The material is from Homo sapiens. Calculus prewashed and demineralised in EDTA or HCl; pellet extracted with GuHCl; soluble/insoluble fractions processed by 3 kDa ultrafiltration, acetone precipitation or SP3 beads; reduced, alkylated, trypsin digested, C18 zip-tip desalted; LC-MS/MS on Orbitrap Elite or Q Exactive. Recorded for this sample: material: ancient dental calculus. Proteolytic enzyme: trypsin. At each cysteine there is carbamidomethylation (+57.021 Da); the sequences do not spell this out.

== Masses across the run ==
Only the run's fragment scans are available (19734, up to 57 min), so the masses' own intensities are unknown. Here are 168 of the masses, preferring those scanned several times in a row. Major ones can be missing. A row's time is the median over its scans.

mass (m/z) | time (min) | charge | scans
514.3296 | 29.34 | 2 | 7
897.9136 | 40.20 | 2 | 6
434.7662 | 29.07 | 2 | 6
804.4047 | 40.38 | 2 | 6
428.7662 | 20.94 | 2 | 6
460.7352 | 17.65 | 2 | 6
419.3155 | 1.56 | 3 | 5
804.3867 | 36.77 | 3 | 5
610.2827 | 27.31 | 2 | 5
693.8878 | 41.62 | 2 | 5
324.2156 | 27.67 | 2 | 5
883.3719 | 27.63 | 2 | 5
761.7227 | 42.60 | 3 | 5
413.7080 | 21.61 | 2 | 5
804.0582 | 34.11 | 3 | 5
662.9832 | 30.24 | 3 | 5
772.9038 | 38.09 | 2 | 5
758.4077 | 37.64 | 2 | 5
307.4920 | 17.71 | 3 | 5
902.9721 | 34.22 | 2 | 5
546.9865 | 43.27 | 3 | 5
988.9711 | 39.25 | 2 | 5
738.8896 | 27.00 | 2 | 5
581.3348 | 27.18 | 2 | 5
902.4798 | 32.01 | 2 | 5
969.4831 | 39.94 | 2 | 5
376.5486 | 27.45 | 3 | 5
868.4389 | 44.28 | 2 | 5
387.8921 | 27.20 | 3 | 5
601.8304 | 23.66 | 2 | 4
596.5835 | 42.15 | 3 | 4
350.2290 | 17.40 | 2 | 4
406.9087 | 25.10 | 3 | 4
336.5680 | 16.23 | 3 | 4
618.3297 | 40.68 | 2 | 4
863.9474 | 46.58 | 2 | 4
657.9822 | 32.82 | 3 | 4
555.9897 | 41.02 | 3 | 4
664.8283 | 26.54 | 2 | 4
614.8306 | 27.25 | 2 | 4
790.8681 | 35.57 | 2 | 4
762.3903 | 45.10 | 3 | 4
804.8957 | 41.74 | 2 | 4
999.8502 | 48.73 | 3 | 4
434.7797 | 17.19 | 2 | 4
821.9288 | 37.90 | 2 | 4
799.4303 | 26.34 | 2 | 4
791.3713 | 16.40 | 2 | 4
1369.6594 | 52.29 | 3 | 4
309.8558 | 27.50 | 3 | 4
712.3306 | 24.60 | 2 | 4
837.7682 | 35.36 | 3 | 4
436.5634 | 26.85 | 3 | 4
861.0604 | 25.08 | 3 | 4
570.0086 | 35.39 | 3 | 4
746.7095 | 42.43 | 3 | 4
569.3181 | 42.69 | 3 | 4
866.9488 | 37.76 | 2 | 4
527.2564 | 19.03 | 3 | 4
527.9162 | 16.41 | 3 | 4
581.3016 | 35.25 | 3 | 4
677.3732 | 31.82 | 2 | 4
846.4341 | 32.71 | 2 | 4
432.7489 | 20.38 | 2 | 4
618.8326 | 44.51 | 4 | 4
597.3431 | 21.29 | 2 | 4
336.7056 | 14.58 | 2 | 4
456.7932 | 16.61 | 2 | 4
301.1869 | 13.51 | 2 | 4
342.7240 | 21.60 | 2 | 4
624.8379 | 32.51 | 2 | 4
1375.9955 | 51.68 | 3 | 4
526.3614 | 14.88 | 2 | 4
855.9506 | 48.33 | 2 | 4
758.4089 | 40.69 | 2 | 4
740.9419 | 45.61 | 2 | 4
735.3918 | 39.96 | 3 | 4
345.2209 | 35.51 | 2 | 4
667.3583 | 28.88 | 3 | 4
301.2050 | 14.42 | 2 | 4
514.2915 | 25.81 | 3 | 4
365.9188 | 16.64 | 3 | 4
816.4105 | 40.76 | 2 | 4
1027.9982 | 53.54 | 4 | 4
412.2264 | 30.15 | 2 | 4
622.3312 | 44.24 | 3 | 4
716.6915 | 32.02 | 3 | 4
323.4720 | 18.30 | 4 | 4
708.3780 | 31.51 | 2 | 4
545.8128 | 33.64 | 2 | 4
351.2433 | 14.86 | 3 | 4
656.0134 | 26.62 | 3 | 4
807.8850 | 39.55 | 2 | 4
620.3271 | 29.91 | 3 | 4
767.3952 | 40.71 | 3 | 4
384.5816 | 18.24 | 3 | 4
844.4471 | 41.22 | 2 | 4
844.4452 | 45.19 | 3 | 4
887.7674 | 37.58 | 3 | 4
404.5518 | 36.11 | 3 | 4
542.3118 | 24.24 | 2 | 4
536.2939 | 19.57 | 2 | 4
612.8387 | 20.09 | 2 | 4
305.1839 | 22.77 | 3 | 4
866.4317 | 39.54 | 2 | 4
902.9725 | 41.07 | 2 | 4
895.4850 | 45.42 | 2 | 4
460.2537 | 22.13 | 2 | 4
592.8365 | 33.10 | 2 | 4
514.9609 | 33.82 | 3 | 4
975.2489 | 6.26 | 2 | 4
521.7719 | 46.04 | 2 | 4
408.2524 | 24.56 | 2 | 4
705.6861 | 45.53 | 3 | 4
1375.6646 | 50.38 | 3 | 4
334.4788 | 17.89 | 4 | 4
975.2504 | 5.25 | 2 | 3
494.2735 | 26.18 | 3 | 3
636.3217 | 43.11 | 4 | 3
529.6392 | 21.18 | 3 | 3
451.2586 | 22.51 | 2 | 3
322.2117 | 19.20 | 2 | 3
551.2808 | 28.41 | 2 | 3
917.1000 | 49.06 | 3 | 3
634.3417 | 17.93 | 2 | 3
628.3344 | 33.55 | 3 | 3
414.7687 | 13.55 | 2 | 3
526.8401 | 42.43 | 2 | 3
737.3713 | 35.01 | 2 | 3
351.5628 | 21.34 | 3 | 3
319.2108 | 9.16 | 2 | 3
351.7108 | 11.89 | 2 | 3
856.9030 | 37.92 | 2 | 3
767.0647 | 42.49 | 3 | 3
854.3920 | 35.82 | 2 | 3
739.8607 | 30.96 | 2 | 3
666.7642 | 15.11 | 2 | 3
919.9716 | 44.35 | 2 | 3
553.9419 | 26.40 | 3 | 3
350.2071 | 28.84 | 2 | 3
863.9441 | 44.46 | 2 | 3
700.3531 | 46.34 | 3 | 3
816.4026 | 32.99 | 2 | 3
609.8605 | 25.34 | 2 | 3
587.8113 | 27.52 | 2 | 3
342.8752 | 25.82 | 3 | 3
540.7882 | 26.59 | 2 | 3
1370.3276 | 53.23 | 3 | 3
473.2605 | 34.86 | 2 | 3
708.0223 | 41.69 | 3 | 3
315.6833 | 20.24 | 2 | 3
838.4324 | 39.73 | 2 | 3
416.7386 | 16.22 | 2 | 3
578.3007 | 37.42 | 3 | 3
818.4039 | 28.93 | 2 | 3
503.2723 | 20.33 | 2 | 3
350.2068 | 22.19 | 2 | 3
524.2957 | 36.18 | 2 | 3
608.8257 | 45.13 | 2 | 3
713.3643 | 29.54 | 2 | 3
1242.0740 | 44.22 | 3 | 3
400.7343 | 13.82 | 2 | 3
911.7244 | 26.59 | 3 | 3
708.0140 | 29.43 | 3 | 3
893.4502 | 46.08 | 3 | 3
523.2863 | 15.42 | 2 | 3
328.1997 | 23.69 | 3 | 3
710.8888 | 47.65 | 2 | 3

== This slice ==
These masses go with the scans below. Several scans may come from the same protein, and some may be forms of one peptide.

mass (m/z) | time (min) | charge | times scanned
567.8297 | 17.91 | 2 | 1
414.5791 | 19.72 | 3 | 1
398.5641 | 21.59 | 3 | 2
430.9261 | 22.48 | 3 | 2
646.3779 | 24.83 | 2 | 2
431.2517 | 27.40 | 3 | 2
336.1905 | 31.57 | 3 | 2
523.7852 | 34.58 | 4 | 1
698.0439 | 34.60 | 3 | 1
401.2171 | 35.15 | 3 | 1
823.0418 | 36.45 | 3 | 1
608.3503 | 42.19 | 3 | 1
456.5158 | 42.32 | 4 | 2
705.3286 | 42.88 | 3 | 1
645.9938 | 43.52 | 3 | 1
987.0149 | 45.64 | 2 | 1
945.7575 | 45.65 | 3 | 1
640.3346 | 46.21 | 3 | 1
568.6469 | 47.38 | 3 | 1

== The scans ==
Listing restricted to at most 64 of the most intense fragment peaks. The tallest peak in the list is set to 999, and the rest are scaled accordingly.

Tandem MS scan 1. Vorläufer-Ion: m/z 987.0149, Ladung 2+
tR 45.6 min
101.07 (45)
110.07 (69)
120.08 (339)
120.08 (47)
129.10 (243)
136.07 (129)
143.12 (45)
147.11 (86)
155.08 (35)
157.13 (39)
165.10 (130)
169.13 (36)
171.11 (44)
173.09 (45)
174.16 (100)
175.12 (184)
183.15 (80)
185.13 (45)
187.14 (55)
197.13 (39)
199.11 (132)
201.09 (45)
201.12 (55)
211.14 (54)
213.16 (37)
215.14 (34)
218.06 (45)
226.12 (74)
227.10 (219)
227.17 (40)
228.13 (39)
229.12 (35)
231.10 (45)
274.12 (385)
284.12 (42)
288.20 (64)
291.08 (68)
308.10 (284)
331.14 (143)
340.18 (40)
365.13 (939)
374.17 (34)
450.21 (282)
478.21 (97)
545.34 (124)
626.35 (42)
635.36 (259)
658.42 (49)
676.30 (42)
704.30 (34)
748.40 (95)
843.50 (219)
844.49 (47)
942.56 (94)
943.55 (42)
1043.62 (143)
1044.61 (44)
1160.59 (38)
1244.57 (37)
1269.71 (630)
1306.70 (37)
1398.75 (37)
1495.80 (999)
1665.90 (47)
Sequence: FCGLPQ(+0.98)PETVGQLGTVLR
Certainty: 0.99
Assignments:
175.12 y1
288.20 y2
545.34 y5
658.42 y6
843.50 y8
942.56 y9
1043.62 y10
1269.71 y12
635.36 y12++
1398.75 y13
1495.80 y14
748.40 y14++
1665.90 y16
308.10 b2
365.13 b3
478.21 b4
704.30 b6
626.35 y12-H2O++
450.21 a4
676.30 a6
143.12 int. GL-CO
171.11 int. GL
183.15 int. LP-CO
199.11 int. PQ(+0.98)-CO
201.12 int. TV
211.14 int. LP
213.16 int. VL
218.06 int. CG
227.10 int. PQ(+0.98)
231.10 int. ET
331.14 int. CGL
340.18 int. LPQ(+0.98)
101.07 Q immonium
120.08 F immonium

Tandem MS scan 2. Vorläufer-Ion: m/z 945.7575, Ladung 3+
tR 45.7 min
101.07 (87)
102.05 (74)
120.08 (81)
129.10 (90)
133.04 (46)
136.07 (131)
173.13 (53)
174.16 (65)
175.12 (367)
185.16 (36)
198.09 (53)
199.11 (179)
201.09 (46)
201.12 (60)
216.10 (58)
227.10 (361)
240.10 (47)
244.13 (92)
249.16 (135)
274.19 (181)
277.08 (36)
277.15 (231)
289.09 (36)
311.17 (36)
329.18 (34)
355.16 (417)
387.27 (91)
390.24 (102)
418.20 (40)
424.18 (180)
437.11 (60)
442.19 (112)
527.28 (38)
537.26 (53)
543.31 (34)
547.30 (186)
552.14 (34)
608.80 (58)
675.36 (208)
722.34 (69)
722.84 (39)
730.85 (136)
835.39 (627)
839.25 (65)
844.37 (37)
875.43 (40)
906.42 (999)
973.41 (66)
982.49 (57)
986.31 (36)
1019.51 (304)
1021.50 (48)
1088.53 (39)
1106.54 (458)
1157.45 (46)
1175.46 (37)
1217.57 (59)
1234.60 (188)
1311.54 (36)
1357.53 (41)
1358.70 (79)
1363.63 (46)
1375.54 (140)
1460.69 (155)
Sequence: YLLFCM(+15.99)EN(+0.98)SAEPEQSLACQCLVR
Certainty: 0.95
Assignments:
175.12 y1
274.19 y2
387.27 y3
547.30 y4
675.36 y5
835.39 y6
418.20 y6++
906.42 y7
1019.51 y8
1106.54 y9
1234.60 y10
1363.63 y11
1460.69 y12
730.85 y12++
277.15 b2
390.24 b3
844.37 b6
973.41 b7
1175.46 b9
1375.54 b11
1088.53 y9-H2O
1217.57 y10-NH3
608.80 y10-H2O++
1157.45 b9-H2O
1311.54 b11-CH4SO
1357.53 b11-H2O
249.16 a2
173.13 int. SL-CO
198.09 int. QS-H2O
199.11 int. EP-CO
201.09 int. AE
201.12 int. SL
216.10 int. QS
227.10 int. EP
277.08 int. M(+15.99)E
289.09 int. CQ
311.17 int. QSL-H2O
329.18 int. QSL
355.16 int. PEQ
437.11 int. CM(+15.99)E
442.19 int. PEQS
552.14 int. CM(+15.99)EN(+0.98)
101.07 Q immonium
102.05 E immonium
120.08 F immonium
133.04 C(cam) immonium
136.07 Y immonium

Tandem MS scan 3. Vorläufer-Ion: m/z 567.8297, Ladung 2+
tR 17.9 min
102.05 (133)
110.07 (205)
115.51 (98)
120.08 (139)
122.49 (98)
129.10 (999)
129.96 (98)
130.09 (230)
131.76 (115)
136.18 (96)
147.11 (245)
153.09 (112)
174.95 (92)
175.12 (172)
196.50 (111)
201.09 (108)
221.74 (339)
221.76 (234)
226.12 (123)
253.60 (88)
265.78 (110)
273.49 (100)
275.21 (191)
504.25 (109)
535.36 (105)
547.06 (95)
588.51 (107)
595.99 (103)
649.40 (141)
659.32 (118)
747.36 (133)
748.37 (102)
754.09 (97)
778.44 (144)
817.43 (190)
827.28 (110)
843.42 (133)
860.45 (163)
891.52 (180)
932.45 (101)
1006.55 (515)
Sequence: KDLQ(+0.98)NFLKK
Certainty: 0.95
Assignments:
147.11 y1
275.21 y2
535.36 y4
649.40 y5
778.44 y6
891.52 y7
1006.55 y8
747.36 b6
860.45 b7
129.10 y1-H2O
130.09 y1-NH3
226.12 b2-H2O
843.42 b7-NH3
120.08 F immonium

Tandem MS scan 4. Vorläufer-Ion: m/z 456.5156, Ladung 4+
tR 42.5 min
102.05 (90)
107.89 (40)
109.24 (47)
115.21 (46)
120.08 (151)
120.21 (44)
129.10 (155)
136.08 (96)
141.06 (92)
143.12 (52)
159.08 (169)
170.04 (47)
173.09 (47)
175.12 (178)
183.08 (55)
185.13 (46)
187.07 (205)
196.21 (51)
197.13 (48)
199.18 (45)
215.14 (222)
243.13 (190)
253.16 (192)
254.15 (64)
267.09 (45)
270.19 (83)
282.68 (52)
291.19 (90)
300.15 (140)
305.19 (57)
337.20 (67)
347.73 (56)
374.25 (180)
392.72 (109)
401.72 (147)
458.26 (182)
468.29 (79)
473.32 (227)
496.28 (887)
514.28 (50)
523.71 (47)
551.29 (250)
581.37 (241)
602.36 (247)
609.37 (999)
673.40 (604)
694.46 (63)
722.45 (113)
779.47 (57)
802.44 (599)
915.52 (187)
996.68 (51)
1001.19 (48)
Sequence: VVGPKQIQVAEAQ(+0.98)NVLK selected as M+1
Certainty: 0.50
Alternative assignments: none of these - 0.50
Assignments:
473.32 y4
602.36 y5
673.40 y6
337.20 y6++
802.44 y7
401.72 y7++
609.37 b6
305.19 b6++
722.45 b7
129.10 y1-H2O
392.72 y7-H2O++
102.05 E immonium

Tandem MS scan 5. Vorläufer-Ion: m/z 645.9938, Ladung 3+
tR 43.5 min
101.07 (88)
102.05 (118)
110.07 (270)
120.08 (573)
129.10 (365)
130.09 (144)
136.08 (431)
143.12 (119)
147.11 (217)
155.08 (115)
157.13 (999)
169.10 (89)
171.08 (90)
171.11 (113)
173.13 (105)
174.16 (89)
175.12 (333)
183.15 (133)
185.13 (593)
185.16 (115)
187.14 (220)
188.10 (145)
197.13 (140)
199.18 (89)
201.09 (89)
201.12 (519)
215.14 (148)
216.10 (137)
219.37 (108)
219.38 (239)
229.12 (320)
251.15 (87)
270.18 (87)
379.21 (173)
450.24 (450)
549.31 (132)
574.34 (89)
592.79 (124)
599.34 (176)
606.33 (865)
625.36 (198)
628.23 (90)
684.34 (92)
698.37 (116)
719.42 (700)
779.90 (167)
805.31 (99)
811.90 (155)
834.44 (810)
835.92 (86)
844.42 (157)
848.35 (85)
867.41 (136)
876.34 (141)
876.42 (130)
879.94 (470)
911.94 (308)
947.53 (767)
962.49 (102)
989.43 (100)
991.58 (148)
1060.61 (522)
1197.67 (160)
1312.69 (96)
Sequence: IAEYM(+15.99)N(+0.98)HLIDIGVAGFR
Certainty: 0.98
Assignments:
175.12 y1
379.21 y3
450.24 y4
549.31 y5
606.33 y6
719.42 y7
834.44 y8
947.53 y9
1060.61 y10
1197.67 y11
599.34 y11++
1312.69 y12
811.90 y14++
876.42 y15++
911.94 y16++
185.13 b2
989.43 b8
779.90 y14-CH4SO++
844.42 y15-CH4SO++
867.41 y15-H2O++
879.94 y16-CH4SO++
157.13 a2
143.12 int. IG-CO
171.11 int. IG
201.09 int. AE
201.12 int. ID-CO
229.12 int. ID
251.15 int. HL
270.18 int. IGV
102.05 E immonium
110.07 H immonium
120.08 F immonium
136.08 Y immonium

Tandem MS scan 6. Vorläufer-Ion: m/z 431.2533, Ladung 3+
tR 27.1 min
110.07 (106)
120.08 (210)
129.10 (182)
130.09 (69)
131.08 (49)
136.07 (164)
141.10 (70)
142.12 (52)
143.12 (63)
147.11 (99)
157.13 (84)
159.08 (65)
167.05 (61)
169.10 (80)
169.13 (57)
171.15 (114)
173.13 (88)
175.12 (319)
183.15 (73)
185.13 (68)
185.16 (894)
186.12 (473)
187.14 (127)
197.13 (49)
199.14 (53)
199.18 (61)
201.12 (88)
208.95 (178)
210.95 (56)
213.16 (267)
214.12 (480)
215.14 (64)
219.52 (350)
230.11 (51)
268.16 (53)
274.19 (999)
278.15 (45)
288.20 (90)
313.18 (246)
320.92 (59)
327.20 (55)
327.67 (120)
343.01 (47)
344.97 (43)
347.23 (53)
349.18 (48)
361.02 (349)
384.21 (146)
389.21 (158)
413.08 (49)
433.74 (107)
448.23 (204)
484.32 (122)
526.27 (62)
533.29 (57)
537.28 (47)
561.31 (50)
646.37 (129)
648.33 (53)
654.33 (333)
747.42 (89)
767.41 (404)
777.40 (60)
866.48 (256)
Sequence: LVNVVLGAHN(+0.98)VR
Certainty: 0.99
Assignments:
175.12 y1
274.19 y2
389.21 y3
526.27 y4
654.33 y6
327.67 y6++
767.41 y7
384.21 y7++
866.48 y8
433.74 y8++
213.16 b2
327.20 b3
185.16 a2
646.37 precursor++
171.15 int. VV-CO
186.12 int. VN-CO
199.14 int. VV
214.12 int. VN
313.18 int. VNV
110.07 H immonium

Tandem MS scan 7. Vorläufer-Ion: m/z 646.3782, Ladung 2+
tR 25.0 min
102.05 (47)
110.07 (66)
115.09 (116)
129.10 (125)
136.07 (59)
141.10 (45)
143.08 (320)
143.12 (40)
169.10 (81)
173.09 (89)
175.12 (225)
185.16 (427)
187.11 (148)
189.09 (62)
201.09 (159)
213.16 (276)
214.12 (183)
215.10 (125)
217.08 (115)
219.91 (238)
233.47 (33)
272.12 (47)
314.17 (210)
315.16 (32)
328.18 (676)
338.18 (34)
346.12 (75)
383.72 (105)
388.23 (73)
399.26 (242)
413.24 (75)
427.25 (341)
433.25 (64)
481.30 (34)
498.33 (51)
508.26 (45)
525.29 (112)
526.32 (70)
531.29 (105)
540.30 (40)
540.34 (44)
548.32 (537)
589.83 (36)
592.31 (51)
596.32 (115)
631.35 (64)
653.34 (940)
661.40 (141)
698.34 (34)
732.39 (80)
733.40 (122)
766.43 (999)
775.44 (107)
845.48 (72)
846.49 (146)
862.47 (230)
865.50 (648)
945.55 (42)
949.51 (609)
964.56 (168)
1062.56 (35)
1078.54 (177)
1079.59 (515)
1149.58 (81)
Sequence: LVN(+0.98)VVLGAHNVR
Certainty: 0.99
Assignments:
175.12 y1
388.23 y3
525.29 y4
596.32 y5
653.34 y6
766.43 y7
383.72 y7++
865.50 y8
433.25 y8++
964.56 y9
1079.59 y10
540.30 y10++
589.83 y11++
213.16 b2
328.18 b3
427.25 b4
526.32 b5
508.26 y4-NH3
1062.56 y10-NH3
185.16 a2
399.26 a4
498.33 a5
187.11 int. VN(+0.98)-CO
214.12 int. NV
215.10 int. VN(+0.98)
314.17 int. VN(+0.98)V
413.24 int. VN(+0.98)VV
110.07 H immonium

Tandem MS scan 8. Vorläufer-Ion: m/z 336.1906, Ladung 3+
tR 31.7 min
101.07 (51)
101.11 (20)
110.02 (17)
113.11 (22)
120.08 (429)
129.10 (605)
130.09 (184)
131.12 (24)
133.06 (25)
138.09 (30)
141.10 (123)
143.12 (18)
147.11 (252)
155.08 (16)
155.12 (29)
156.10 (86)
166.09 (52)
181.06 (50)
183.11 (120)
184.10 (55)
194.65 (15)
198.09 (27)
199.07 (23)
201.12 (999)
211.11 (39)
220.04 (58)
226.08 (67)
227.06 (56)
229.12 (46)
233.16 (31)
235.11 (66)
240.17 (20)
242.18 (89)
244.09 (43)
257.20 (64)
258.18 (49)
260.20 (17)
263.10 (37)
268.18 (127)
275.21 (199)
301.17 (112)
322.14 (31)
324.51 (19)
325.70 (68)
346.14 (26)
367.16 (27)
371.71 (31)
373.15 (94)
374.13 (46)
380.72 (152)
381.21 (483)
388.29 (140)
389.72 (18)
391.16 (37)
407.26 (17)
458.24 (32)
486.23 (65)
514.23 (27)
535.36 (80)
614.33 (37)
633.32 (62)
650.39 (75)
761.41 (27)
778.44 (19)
Against scan 3, this peptide measures about 128.09 Da lighter. Shared peaks include that scan's y1, y2, y4 and y6.
Sequence: DLQN(+0.98)FLKK
Certainty: 0.99
Assignments:
147.11 y1
275.21 y2
388.29 y3
194.65 y3++
535.36 y4
268.18 y4++
650.39 y5
325.70 y5++
778.44 y6
389.72 y6++
229.12 b2
129.10 y1-H2O
130.09 y1-NH3
257.20 y2-H2O
258.18 y2-NH3
761.41 y6-NH3
381.21 y6-NH3++
211.11 b2-H2O
201.12 a2
235.11 int. N(+0.98)F-CO
242.18 int. LK
244.09 int. QN(+0.98)
263.10 int. N(+0.98)F
391.16 int. QN(+0.98)F
101.07 Q immonium
101.11 K immonium
120.08 F immonium

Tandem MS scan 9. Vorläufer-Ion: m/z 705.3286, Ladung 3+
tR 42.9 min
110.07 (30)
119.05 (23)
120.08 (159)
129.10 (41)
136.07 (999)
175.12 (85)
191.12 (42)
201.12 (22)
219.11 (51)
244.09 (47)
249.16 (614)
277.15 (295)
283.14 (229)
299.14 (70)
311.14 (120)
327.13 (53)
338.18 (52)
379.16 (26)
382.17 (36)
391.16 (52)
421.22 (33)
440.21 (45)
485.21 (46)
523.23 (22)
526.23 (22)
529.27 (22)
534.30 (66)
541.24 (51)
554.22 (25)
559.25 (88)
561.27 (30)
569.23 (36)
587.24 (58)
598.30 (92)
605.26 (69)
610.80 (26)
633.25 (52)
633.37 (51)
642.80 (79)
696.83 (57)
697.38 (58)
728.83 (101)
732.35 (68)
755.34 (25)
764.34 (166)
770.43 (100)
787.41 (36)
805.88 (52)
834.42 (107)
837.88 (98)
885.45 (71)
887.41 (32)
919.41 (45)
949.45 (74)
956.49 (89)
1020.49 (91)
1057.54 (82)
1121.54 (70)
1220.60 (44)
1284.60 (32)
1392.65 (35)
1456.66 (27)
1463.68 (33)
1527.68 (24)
Sequence: unassigned

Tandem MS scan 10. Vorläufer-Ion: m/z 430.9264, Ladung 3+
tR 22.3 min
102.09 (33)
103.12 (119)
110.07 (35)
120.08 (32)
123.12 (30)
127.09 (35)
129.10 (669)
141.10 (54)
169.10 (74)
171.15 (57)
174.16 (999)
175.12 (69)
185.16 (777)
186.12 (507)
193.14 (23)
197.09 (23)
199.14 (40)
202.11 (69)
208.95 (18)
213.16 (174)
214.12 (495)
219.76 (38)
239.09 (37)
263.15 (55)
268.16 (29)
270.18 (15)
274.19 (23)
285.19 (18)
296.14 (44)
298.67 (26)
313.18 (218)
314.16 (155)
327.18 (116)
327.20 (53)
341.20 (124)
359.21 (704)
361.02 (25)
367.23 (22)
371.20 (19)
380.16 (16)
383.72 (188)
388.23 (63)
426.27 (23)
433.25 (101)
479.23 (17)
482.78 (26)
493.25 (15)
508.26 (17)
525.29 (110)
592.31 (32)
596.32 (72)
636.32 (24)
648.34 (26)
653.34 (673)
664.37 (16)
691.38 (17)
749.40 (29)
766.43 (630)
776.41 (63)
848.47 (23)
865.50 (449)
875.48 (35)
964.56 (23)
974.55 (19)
Relative to scan 6, this peptide measures about 0.98 Da lighter. The peaks in common include that scan's b2, b3, y1 and y2. Moved by the same mass, divided by the ion's charge: that scan's y3 to 388.23, y4 to 525.29, y6 to 653.34, y6++ to 327.18, y7 to 766.43.
Sequence: LVNVVLGAHNVR
Certainty: 0.99
Assignments:
175.12 y1
274.19 y2
388.23 y3
525.29 y4
263.15 y4++
596.32 y5
298.67 y5++
653.34 y6
327.18 y6++
766.43 y7
383.72 y7++
865.50 y8
433.25 y8++
964.56 y9
482.78 y9++
213.16 b2
327.20 b3
426.27 b4
371.20 y3-NH3
508.26 y4-NH3
636.32 y6-NH3
749.40 y7-NH3
848.47 y8-NH3
185.16 a2
171.15 int. VV-CO
186.12 int. VN-CO
199.14 int. VV
214.12 int. VN
270.18 int. VLG
313.18 int. VNV
380.16 int. GAHN
110.07 H immonium

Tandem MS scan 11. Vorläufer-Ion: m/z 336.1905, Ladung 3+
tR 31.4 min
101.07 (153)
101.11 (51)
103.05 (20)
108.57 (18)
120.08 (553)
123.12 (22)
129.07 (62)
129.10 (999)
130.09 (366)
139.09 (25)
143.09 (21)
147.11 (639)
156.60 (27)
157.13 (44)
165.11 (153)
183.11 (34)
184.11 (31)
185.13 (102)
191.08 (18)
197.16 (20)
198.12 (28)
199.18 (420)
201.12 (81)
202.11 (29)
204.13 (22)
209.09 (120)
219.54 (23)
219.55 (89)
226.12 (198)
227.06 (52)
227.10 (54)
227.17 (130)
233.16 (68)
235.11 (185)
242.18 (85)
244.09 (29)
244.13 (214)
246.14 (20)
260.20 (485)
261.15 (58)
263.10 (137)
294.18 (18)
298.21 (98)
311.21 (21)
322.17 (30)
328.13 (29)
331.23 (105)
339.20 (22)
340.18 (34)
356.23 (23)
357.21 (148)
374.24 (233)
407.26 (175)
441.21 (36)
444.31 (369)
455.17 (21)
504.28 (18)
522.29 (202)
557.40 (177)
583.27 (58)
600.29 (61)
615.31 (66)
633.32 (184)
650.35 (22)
Compared with scan 3, this peptide measures about 128.10 Da lighter. Shared peaks include scan 3's y1. Moved by the same mass: scan 3's y4 to 407.26 (y3 here), y6 to 650.35 (y5 here).
Sequence: KDLQN(+0.98)FLK
Certainty: 0.98
Assignments:
147.11 y1
260.20 y2
407.26 y3
204.13 y3++
522.29 y4
650.35 y5
244.13 b2
357.21 b3
600.29 b5
129.10 y1-H2O
130.09 y1-NH3
242.18 y2-H2O
504.28 y4-H2O
633.32 y5-NH3
226.12 b2-H2O
227.10 b2-NH3
339.20 b3-H2O
340.18 b3-NH3
583.27 b5-NH3
101.11 a1
235.11 int. N(+0.98)F-CO
244.09 int. QN(+0.98)
263.10 int. N(+0.98)F
101.07 Q immonium
120.08 F immonium

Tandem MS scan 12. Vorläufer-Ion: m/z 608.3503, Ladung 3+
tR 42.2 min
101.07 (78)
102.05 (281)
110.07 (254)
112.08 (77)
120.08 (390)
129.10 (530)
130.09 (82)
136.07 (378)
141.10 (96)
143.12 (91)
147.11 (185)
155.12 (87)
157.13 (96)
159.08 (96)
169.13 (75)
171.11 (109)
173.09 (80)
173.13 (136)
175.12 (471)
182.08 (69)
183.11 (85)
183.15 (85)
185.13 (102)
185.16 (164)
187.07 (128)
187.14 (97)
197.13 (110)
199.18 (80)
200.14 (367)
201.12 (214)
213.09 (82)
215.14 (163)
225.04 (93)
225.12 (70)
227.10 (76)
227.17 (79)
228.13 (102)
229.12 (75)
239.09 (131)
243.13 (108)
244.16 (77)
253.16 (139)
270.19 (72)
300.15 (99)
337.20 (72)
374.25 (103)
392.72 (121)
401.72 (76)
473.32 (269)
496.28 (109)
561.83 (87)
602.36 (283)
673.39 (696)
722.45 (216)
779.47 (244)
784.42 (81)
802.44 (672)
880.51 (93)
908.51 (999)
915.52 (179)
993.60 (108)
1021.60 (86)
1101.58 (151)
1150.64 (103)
Sequence: VVGPKQIQ(+0.98)VAEAQ(+0.98)NVLK
Certainty: 0.45
Alternative assignments: VVGPKQIQ(+0.98)VAEAQN(+0.98)VLK - 0.05; none of these - 0.50
The doubt is over which residue is modified.
Assignments for the first candidate:
147.11 y1
602.36 y5
673.39 y6
337.20 y6++
802.44 y7
401.72 y7++
1101.58 y10
784.42 y14++
722.45 b7
1021.60 b10
1150.64 b11
129.10 y1-H2O
130.09 y1-NH3
392.72 y7-H2O++
300.15 int. Q(+0.98)VA
101.07 Q immonium
102.05 E immonium

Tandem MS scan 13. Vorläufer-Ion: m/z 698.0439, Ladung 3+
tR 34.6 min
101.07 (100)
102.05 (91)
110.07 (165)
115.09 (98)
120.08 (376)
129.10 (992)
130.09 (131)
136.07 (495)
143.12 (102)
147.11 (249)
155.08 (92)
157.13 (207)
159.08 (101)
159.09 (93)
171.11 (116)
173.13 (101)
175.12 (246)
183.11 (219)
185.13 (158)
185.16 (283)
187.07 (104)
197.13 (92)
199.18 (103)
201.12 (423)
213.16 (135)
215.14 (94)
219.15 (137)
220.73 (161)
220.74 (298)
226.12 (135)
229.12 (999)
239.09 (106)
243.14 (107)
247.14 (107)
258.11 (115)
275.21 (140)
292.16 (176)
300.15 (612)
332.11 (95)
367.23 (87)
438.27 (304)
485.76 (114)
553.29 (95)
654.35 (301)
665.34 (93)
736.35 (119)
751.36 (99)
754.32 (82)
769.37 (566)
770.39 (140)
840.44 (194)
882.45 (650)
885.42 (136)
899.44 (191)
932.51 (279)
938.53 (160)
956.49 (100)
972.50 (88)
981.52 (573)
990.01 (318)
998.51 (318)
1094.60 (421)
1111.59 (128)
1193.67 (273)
Sequence: IDALN(+0.98)ENKVLVLDTDYKK
Certainty: 0.60
Alternative assignments: IDALNEN(+0.98)KVLVLDTDYKK - 0.35
The doubt is over which residue is modified.
Assignments for the first candidate:
147.11 y1
275.21 y2
438.27 y3
553.29 y4
654.35 y5
769.37 y6
882.45 y7
981.52 y8
1094.60 y9
1193.67 y10
840.44 y14++
932.51 y16++
990.01 y17++
229.12 b2
300.15 b3
899.44 b8
998.51 b9
1111.59 b10
129.10 y1-H2O
130.09 y1-NH3
751.36 y6-H2O
754.32 b7-NH3
201.12 a2
157.13 int. AL-CO
159.08 int. DA-CO
185.13 int. AL
185.16 int. VL-CO
187.07 int. DA
213.16 int. VL
243.14 int. NK
292.16 int. YK
332.11 int. DTD
102.05 E immonium
136.07 Y immonium

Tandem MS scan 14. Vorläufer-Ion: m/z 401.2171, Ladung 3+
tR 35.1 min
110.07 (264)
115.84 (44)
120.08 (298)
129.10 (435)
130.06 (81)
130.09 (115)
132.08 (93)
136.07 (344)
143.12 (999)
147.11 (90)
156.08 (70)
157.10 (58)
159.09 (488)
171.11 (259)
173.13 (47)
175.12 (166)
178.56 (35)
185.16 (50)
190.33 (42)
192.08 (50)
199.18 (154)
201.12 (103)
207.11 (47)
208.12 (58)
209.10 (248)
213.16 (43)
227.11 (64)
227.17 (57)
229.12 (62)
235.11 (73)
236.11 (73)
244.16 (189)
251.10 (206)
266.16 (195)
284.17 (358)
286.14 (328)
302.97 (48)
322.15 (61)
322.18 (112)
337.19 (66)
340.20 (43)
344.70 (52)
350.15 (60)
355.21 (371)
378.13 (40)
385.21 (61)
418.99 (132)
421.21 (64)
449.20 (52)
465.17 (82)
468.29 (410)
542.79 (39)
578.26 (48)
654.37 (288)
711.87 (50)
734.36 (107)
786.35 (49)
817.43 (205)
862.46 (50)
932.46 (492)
Sequence: VGIN(+0.98)YWLAHK
Certainty: 0.99
Assignments:
147.11 y1
284.17 y2
355.21 y3
468.29 y4
654.37 y5
817.43 y6
932.46 y7
157.10 b2
385.21 b4
130.09 y1-NH3
266.16 y2-H2O
337.19 y3-H2O
129.10 a2
143.12 int. GI-CO
171.11 int. GI
201.12 int. IN(+0.98)-CO
209.10 int. AH
229.12 int. IN(+0.98)
286.14 int. GIN(+0.98)
322.15 int. YW-CO
322.18 int. LAH
350.15 int. YW
449.20 int. GIN(+0.98)Y
465.17 int. N(+0.98)YW
578.26 int. IN(+0.98)YW
110.07 H immonium
136.07 Y immonium
159.09 W immonium

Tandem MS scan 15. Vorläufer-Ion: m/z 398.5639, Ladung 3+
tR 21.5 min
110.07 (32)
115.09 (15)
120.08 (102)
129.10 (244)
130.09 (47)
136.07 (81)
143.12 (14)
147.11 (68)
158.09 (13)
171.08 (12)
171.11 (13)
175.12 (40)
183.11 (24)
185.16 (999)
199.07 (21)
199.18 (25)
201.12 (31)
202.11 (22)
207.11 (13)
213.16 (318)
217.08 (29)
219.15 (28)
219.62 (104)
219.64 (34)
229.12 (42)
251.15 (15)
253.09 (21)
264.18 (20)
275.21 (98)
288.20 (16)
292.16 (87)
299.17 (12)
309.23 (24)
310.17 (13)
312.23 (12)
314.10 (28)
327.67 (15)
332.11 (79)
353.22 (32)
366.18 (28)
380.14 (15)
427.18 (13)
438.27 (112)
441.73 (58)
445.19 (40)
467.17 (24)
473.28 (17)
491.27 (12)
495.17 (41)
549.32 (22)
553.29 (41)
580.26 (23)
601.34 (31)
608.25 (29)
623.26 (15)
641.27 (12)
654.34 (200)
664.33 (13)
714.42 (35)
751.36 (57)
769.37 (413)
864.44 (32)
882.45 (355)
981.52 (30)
Sequence: VLVLDTDYKK
Certainty: 0.99
Assignments:
147.11 y1
275.21 y2
438.27 y3
219.64 y3++
553.29 y4
654.34 y5
327.67 y5++
769.37 y6
882.45 y7
441.73 y7++
981.52 y8
491.27 y8++
213.16 b2
312.23 b3
129.10 y1-H2O
130.09 y1-NH3
751.36 y6-H2O
864.44 y7-H2O
185.16 a2
199.07 int. DT-H2O
201.12 int. LD-CO
217.08 int. DT
229.12 int. LD
292.16 int. YK
314.10 int. DTD-H2O
332.11 int. DTD
380.14 int. TDY
445.19 int. LDTD
495.17 int. DTDY
136.07 Y immonium

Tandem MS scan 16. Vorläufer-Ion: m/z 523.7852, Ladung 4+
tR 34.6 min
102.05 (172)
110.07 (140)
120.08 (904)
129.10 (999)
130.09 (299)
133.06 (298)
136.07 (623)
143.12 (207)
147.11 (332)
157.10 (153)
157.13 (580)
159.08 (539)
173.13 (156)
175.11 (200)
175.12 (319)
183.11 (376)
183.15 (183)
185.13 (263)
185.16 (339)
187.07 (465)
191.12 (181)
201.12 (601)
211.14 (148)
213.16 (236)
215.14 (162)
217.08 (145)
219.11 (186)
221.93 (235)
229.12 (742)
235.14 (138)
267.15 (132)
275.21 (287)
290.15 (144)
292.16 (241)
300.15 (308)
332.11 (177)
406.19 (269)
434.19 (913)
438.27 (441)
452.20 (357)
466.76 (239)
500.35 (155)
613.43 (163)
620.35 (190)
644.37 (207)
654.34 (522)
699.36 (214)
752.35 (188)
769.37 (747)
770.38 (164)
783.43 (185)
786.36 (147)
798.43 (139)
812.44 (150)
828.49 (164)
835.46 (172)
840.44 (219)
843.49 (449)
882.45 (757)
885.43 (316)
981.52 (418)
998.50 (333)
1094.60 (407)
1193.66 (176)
Relative to scan 15, the neutral mass is about 898.44 Da heavier. Shared peaks include scan 15's y1, y2, y3, y5, y6, y7 and y8.
Sequence: IDALNEN(+0.98)KVLVLDTDYKK
Certainty: 0.50
Alternative assignments: IDALN(+0.98)ENKVLVLDTDYKK - 0.45
The doubt is over which residue is modified.
Assignments for the first candidate:
147.11 y1
275.21 y2
438.27 y3
654.34 y5
769.37 y6
882.45 y7
981.52 y8
1094.60 y9
1193.66 y10
840.44 y14++
229.12 b2
300.15 b3
998.50 b9
129.10 y1-H2O
130.09 y1-NH3
201.12 a2
332.11 int. DTD
102.05 E immonium
136.07 Y immonium

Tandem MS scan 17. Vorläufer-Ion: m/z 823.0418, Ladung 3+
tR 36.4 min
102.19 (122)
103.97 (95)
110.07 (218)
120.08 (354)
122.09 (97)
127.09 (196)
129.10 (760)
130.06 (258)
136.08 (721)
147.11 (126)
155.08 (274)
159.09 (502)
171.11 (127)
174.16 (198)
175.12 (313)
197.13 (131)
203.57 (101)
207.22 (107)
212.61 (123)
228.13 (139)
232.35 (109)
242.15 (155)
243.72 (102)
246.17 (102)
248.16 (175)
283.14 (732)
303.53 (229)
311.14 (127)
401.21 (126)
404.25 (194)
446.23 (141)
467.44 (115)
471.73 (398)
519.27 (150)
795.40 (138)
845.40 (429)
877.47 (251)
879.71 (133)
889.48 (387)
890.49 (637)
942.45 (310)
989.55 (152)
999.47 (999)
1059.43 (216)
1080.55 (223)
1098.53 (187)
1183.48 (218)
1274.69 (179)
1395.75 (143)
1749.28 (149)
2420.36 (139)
Sequence: YFEN(+0.98)GKDVNDWVGPPNDN(+0.98)GVTK
Certainty: 0.60
Alternative assignments: YFENGKDVN(+0.98)DWVGPPNDN(+0.98)GVTK - 0.20; none of these - 0.20
The doubt is over which residue is modified.
Assignments for the first candidate:
147.11 y1
248.16 y2
404.25 y4
519.27 y5
845.40 y8
942.45 y9
471.73 y9++
999.47 y10
1098.53 y11
311.14 b2
1183.48 b10
129.10 y1-H2O
283.14 a2
127.09 int. GP-CO
155.08 int. GP
120.08 F immonium
136.08 Y immonium
159.09 W immonium

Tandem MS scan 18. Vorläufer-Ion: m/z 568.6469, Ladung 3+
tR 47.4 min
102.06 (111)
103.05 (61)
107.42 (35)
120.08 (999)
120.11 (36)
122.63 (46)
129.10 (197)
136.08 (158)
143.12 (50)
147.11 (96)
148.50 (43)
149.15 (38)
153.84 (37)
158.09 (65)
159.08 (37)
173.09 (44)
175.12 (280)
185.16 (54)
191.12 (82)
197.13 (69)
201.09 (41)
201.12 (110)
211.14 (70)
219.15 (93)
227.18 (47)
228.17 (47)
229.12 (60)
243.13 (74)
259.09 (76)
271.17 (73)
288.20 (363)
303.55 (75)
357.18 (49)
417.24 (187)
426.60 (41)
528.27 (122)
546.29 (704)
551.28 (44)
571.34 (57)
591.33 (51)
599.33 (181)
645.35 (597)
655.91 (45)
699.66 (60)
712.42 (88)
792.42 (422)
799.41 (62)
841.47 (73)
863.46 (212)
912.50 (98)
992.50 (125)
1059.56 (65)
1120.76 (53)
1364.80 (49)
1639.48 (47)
Sequence: VKEEIIEAFVQ(+0.98)ELR
Certainty: 0.98
Assignments:
175.12 y1
288.20 y2
417.24 y3
546.29 y4
645.35 y5
792.42 y6
863.46 y7
992.50 y8
228.17 b2
599.33 b5
712.42 b6
841.47 b7
912.50 b8
1059.56 b9
158.09 y1-NH3
271.17 y2-NH3
528.27 y4-H2O
211.14 b2-NH3
571.34 a5
173.09 int. EA-CO
201.09 int. EA
201.12 int. VQ(+0.98)-CO
227.18 int. II
229.12 int. VQ(+0.98)
243.13 int. EI
259.09 int. EE
102.06 E immonium
120.08 F immonium

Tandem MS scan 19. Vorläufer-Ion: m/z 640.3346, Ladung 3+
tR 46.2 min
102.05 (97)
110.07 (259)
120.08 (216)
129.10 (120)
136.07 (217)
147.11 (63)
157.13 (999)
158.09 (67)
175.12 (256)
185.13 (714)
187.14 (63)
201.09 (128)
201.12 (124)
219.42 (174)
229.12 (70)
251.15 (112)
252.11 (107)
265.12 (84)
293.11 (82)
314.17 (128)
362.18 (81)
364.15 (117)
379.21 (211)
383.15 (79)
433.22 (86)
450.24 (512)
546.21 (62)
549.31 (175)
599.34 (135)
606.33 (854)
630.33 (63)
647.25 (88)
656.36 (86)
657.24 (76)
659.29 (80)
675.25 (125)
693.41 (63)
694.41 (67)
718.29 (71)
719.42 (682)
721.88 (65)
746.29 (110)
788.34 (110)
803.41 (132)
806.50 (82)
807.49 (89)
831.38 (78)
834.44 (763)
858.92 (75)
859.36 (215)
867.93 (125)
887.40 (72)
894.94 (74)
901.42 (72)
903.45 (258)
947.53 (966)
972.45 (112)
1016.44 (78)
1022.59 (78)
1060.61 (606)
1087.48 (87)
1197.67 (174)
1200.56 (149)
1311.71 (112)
Relative to scan 5, this peptide measures about 16.98 Da lighter. The peaks in common include that scan's y5, y6, y7, y8, y9, y10, y11 and y11++. Moved by the same mass, divided by the ion's charge: that scan's b8 to 972.45, y14++ to 803.41, y15++ to 867.93, y16++ to 903.45.
Sequence: IAEYMNHLIDIGVAGFR
Certainty: 0.99
Assignments:
175.12 y1
379.21 y3
450.24 y4
549.31 y5
606.33 y6
719.42 y7
834.44 y8
947.53 y9
1060.61 y10
1197.67 y11
599.34 y11++
1311.71 y12
656.36 y12++
721.88 y13++
803.41 y14++
867.93 y15++
903.45 y16++
185.13 b2
314.17 b3
972.45 b8
1200.56 b10
158.09 y1-NH3
362.18 y3-NH3
433.22 y4-NH3
858.92 y15-H2O++
894.94 y16-NH3++
157.13 a2
201.09 int. AE
201.12 int. ID-CO
229.12 int. ID
251.15 int. HL
252.11 int. NH
265.12 int. EY-CO
293.11 int. EY
364.15 int. AEY
383.15 int. MNH
546.21 int. YMNH
102.05 E immonium
110.07 H immonium
120.08 F immonium
136.07 Y immonium

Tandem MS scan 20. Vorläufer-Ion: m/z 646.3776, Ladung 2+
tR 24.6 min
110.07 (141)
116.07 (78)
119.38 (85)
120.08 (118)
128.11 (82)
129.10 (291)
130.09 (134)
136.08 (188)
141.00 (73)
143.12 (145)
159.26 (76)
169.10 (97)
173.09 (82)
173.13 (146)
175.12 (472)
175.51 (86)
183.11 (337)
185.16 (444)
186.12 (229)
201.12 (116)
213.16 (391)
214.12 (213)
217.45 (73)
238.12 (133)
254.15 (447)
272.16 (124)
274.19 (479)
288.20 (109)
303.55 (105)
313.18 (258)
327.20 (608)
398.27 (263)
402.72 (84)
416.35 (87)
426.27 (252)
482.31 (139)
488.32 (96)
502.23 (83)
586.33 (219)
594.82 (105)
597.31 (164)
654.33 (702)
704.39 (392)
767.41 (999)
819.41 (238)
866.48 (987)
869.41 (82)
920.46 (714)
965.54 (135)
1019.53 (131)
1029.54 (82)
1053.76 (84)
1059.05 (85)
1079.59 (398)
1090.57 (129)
The same precursor as scan 7 and at about the same time. A modification may sit on another residue here, which would move the fragments between the two sites. The peaks in common include that scan's b2, y1 and y10.
Sequence: LVNVVLGAHN(+0.98)VR
Certainty: 0.98
Assignments:
175.12 y1
274.19 y2
597.31 y5
654.33 y6
767.41 y7
866.48 y8
965.54 y9
1079.59 y10
213.16 b2
327.20 b3
426.27 b4
185.16 a2
398.27 a4
186.12 int. VN-CO
214.12 int. VN
313.18 int. VNV
110.07 H immonium

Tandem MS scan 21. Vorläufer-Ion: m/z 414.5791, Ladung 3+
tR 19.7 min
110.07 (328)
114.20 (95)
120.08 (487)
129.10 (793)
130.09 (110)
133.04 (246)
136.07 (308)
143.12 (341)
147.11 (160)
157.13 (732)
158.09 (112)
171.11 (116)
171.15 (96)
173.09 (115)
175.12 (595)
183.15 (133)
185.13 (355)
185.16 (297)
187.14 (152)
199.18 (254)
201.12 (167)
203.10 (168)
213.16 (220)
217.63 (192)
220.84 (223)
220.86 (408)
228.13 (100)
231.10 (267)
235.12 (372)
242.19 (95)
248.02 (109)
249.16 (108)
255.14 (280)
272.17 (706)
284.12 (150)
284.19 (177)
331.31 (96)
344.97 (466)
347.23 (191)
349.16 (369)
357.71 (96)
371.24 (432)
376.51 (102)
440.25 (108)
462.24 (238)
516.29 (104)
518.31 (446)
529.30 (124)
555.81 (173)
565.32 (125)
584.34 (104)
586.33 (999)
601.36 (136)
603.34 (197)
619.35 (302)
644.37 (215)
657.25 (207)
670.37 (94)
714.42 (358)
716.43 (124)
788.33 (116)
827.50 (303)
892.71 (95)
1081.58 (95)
Sequence: LATELKSLNPR
Certainty: 0.99
Assignments:
175.12 y1
272.17 y2
586.33 y5
714.42 y6
357.71 y6++
827.50 y7
529.30 y9++
185.13 b2
158.09 y1-NH3
255.14 y2-NH3
555.81 y10-H2O++
157.13 a2

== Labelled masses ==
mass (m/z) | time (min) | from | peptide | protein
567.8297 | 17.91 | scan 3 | KDLQ(+0.98)NFLKK | S100A9
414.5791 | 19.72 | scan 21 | LATELKSLNPR | MPO
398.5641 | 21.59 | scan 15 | VLVLDTDYKK | LGB of Bos taurus, a contaminant
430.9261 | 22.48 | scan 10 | LVNVVLGAHNVR | PRTN3
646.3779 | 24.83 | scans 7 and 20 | LVN(+0.98)VVLGAHNVR | PRTN3
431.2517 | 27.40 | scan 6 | LVNVVLGAHN(+0.98)VR | PRTN3
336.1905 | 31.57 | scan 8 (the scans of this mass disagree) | DLQN(+0.98)FLKK | S100A9
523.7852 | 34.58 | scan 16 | IDALNEN(+0.98)KVLVLDTDYKK (site uncertain) | LGB of Bos taurus, a contaminant
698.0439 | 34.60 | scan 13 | IDALN(+0.98)ENKVLVLDTDYKK (site uncertain) | LGB of Bos taurus, a contaminant
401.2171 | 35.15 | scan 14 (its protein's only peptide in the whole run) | VGIN(+0.98)YWLAHK | LALBA of Bos taurus, a contaminant (rests on one peptide)
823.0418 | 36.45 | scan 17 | YFEN(+0.98)GKDVNDWVGPPNDN(+0.98)GVTK (uncertain) | AMY1A, if the peptide is right
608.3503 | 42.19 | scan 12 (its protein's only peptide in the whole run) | VVGPKQIQ(+0.98)VAEAQ(+0.98)NVLK (only a guess) | DNAH14, if the peptide is right (rests on one peptide)
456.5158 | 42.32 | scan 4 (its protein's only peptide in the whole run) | VVGPKQIQVAEAQ(+0.98)NVLK selected as M+1 (uncertain) | DNAH14, if the peptide is right (rests on one peptide)
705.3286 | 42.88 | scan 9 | no label | -
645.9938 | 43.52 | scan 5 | IAEYM(+15.99)N(+0.98)HLIDIGVAGFR | AMY1A (or a close relative)
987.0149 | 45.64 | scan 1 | FCGLPQ(+0.98)PETVGQLGTVLR | MPO
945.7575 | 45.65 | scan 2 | YLLFCM(+15.99)EN(+0.98)SAEPEQSLACQCLVR | LGB of Bos taurus, a contaminant
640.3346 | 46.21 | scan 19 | IAEYMNHLIDIGVAGFR | AMY1A (or a close relative)
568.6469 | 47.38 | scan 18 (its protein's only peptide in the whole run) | VKEEIIEAFVQ(+0.98)ELR | VASP (rests on one peptide)

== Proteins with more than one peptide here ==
- Scans 1 and 21: 2 peptides of Myeloperoxidase (MPO, P05164). These scans cover residues 426-436 and 605-622 of its 745 residues.
- Scans 2, 13, 15 and 16: 3 peptides of Beta-lactoglobulin (LGB, P02754, Bos taurus), a common contaminant. These scans cover residues 100-140 of its 178 residues.
- Scans 3, 8 and 11: 3 peptides of Protein S100-A9 (S100A9, P06702). These scans cover residues 43-51 of its 114 residues.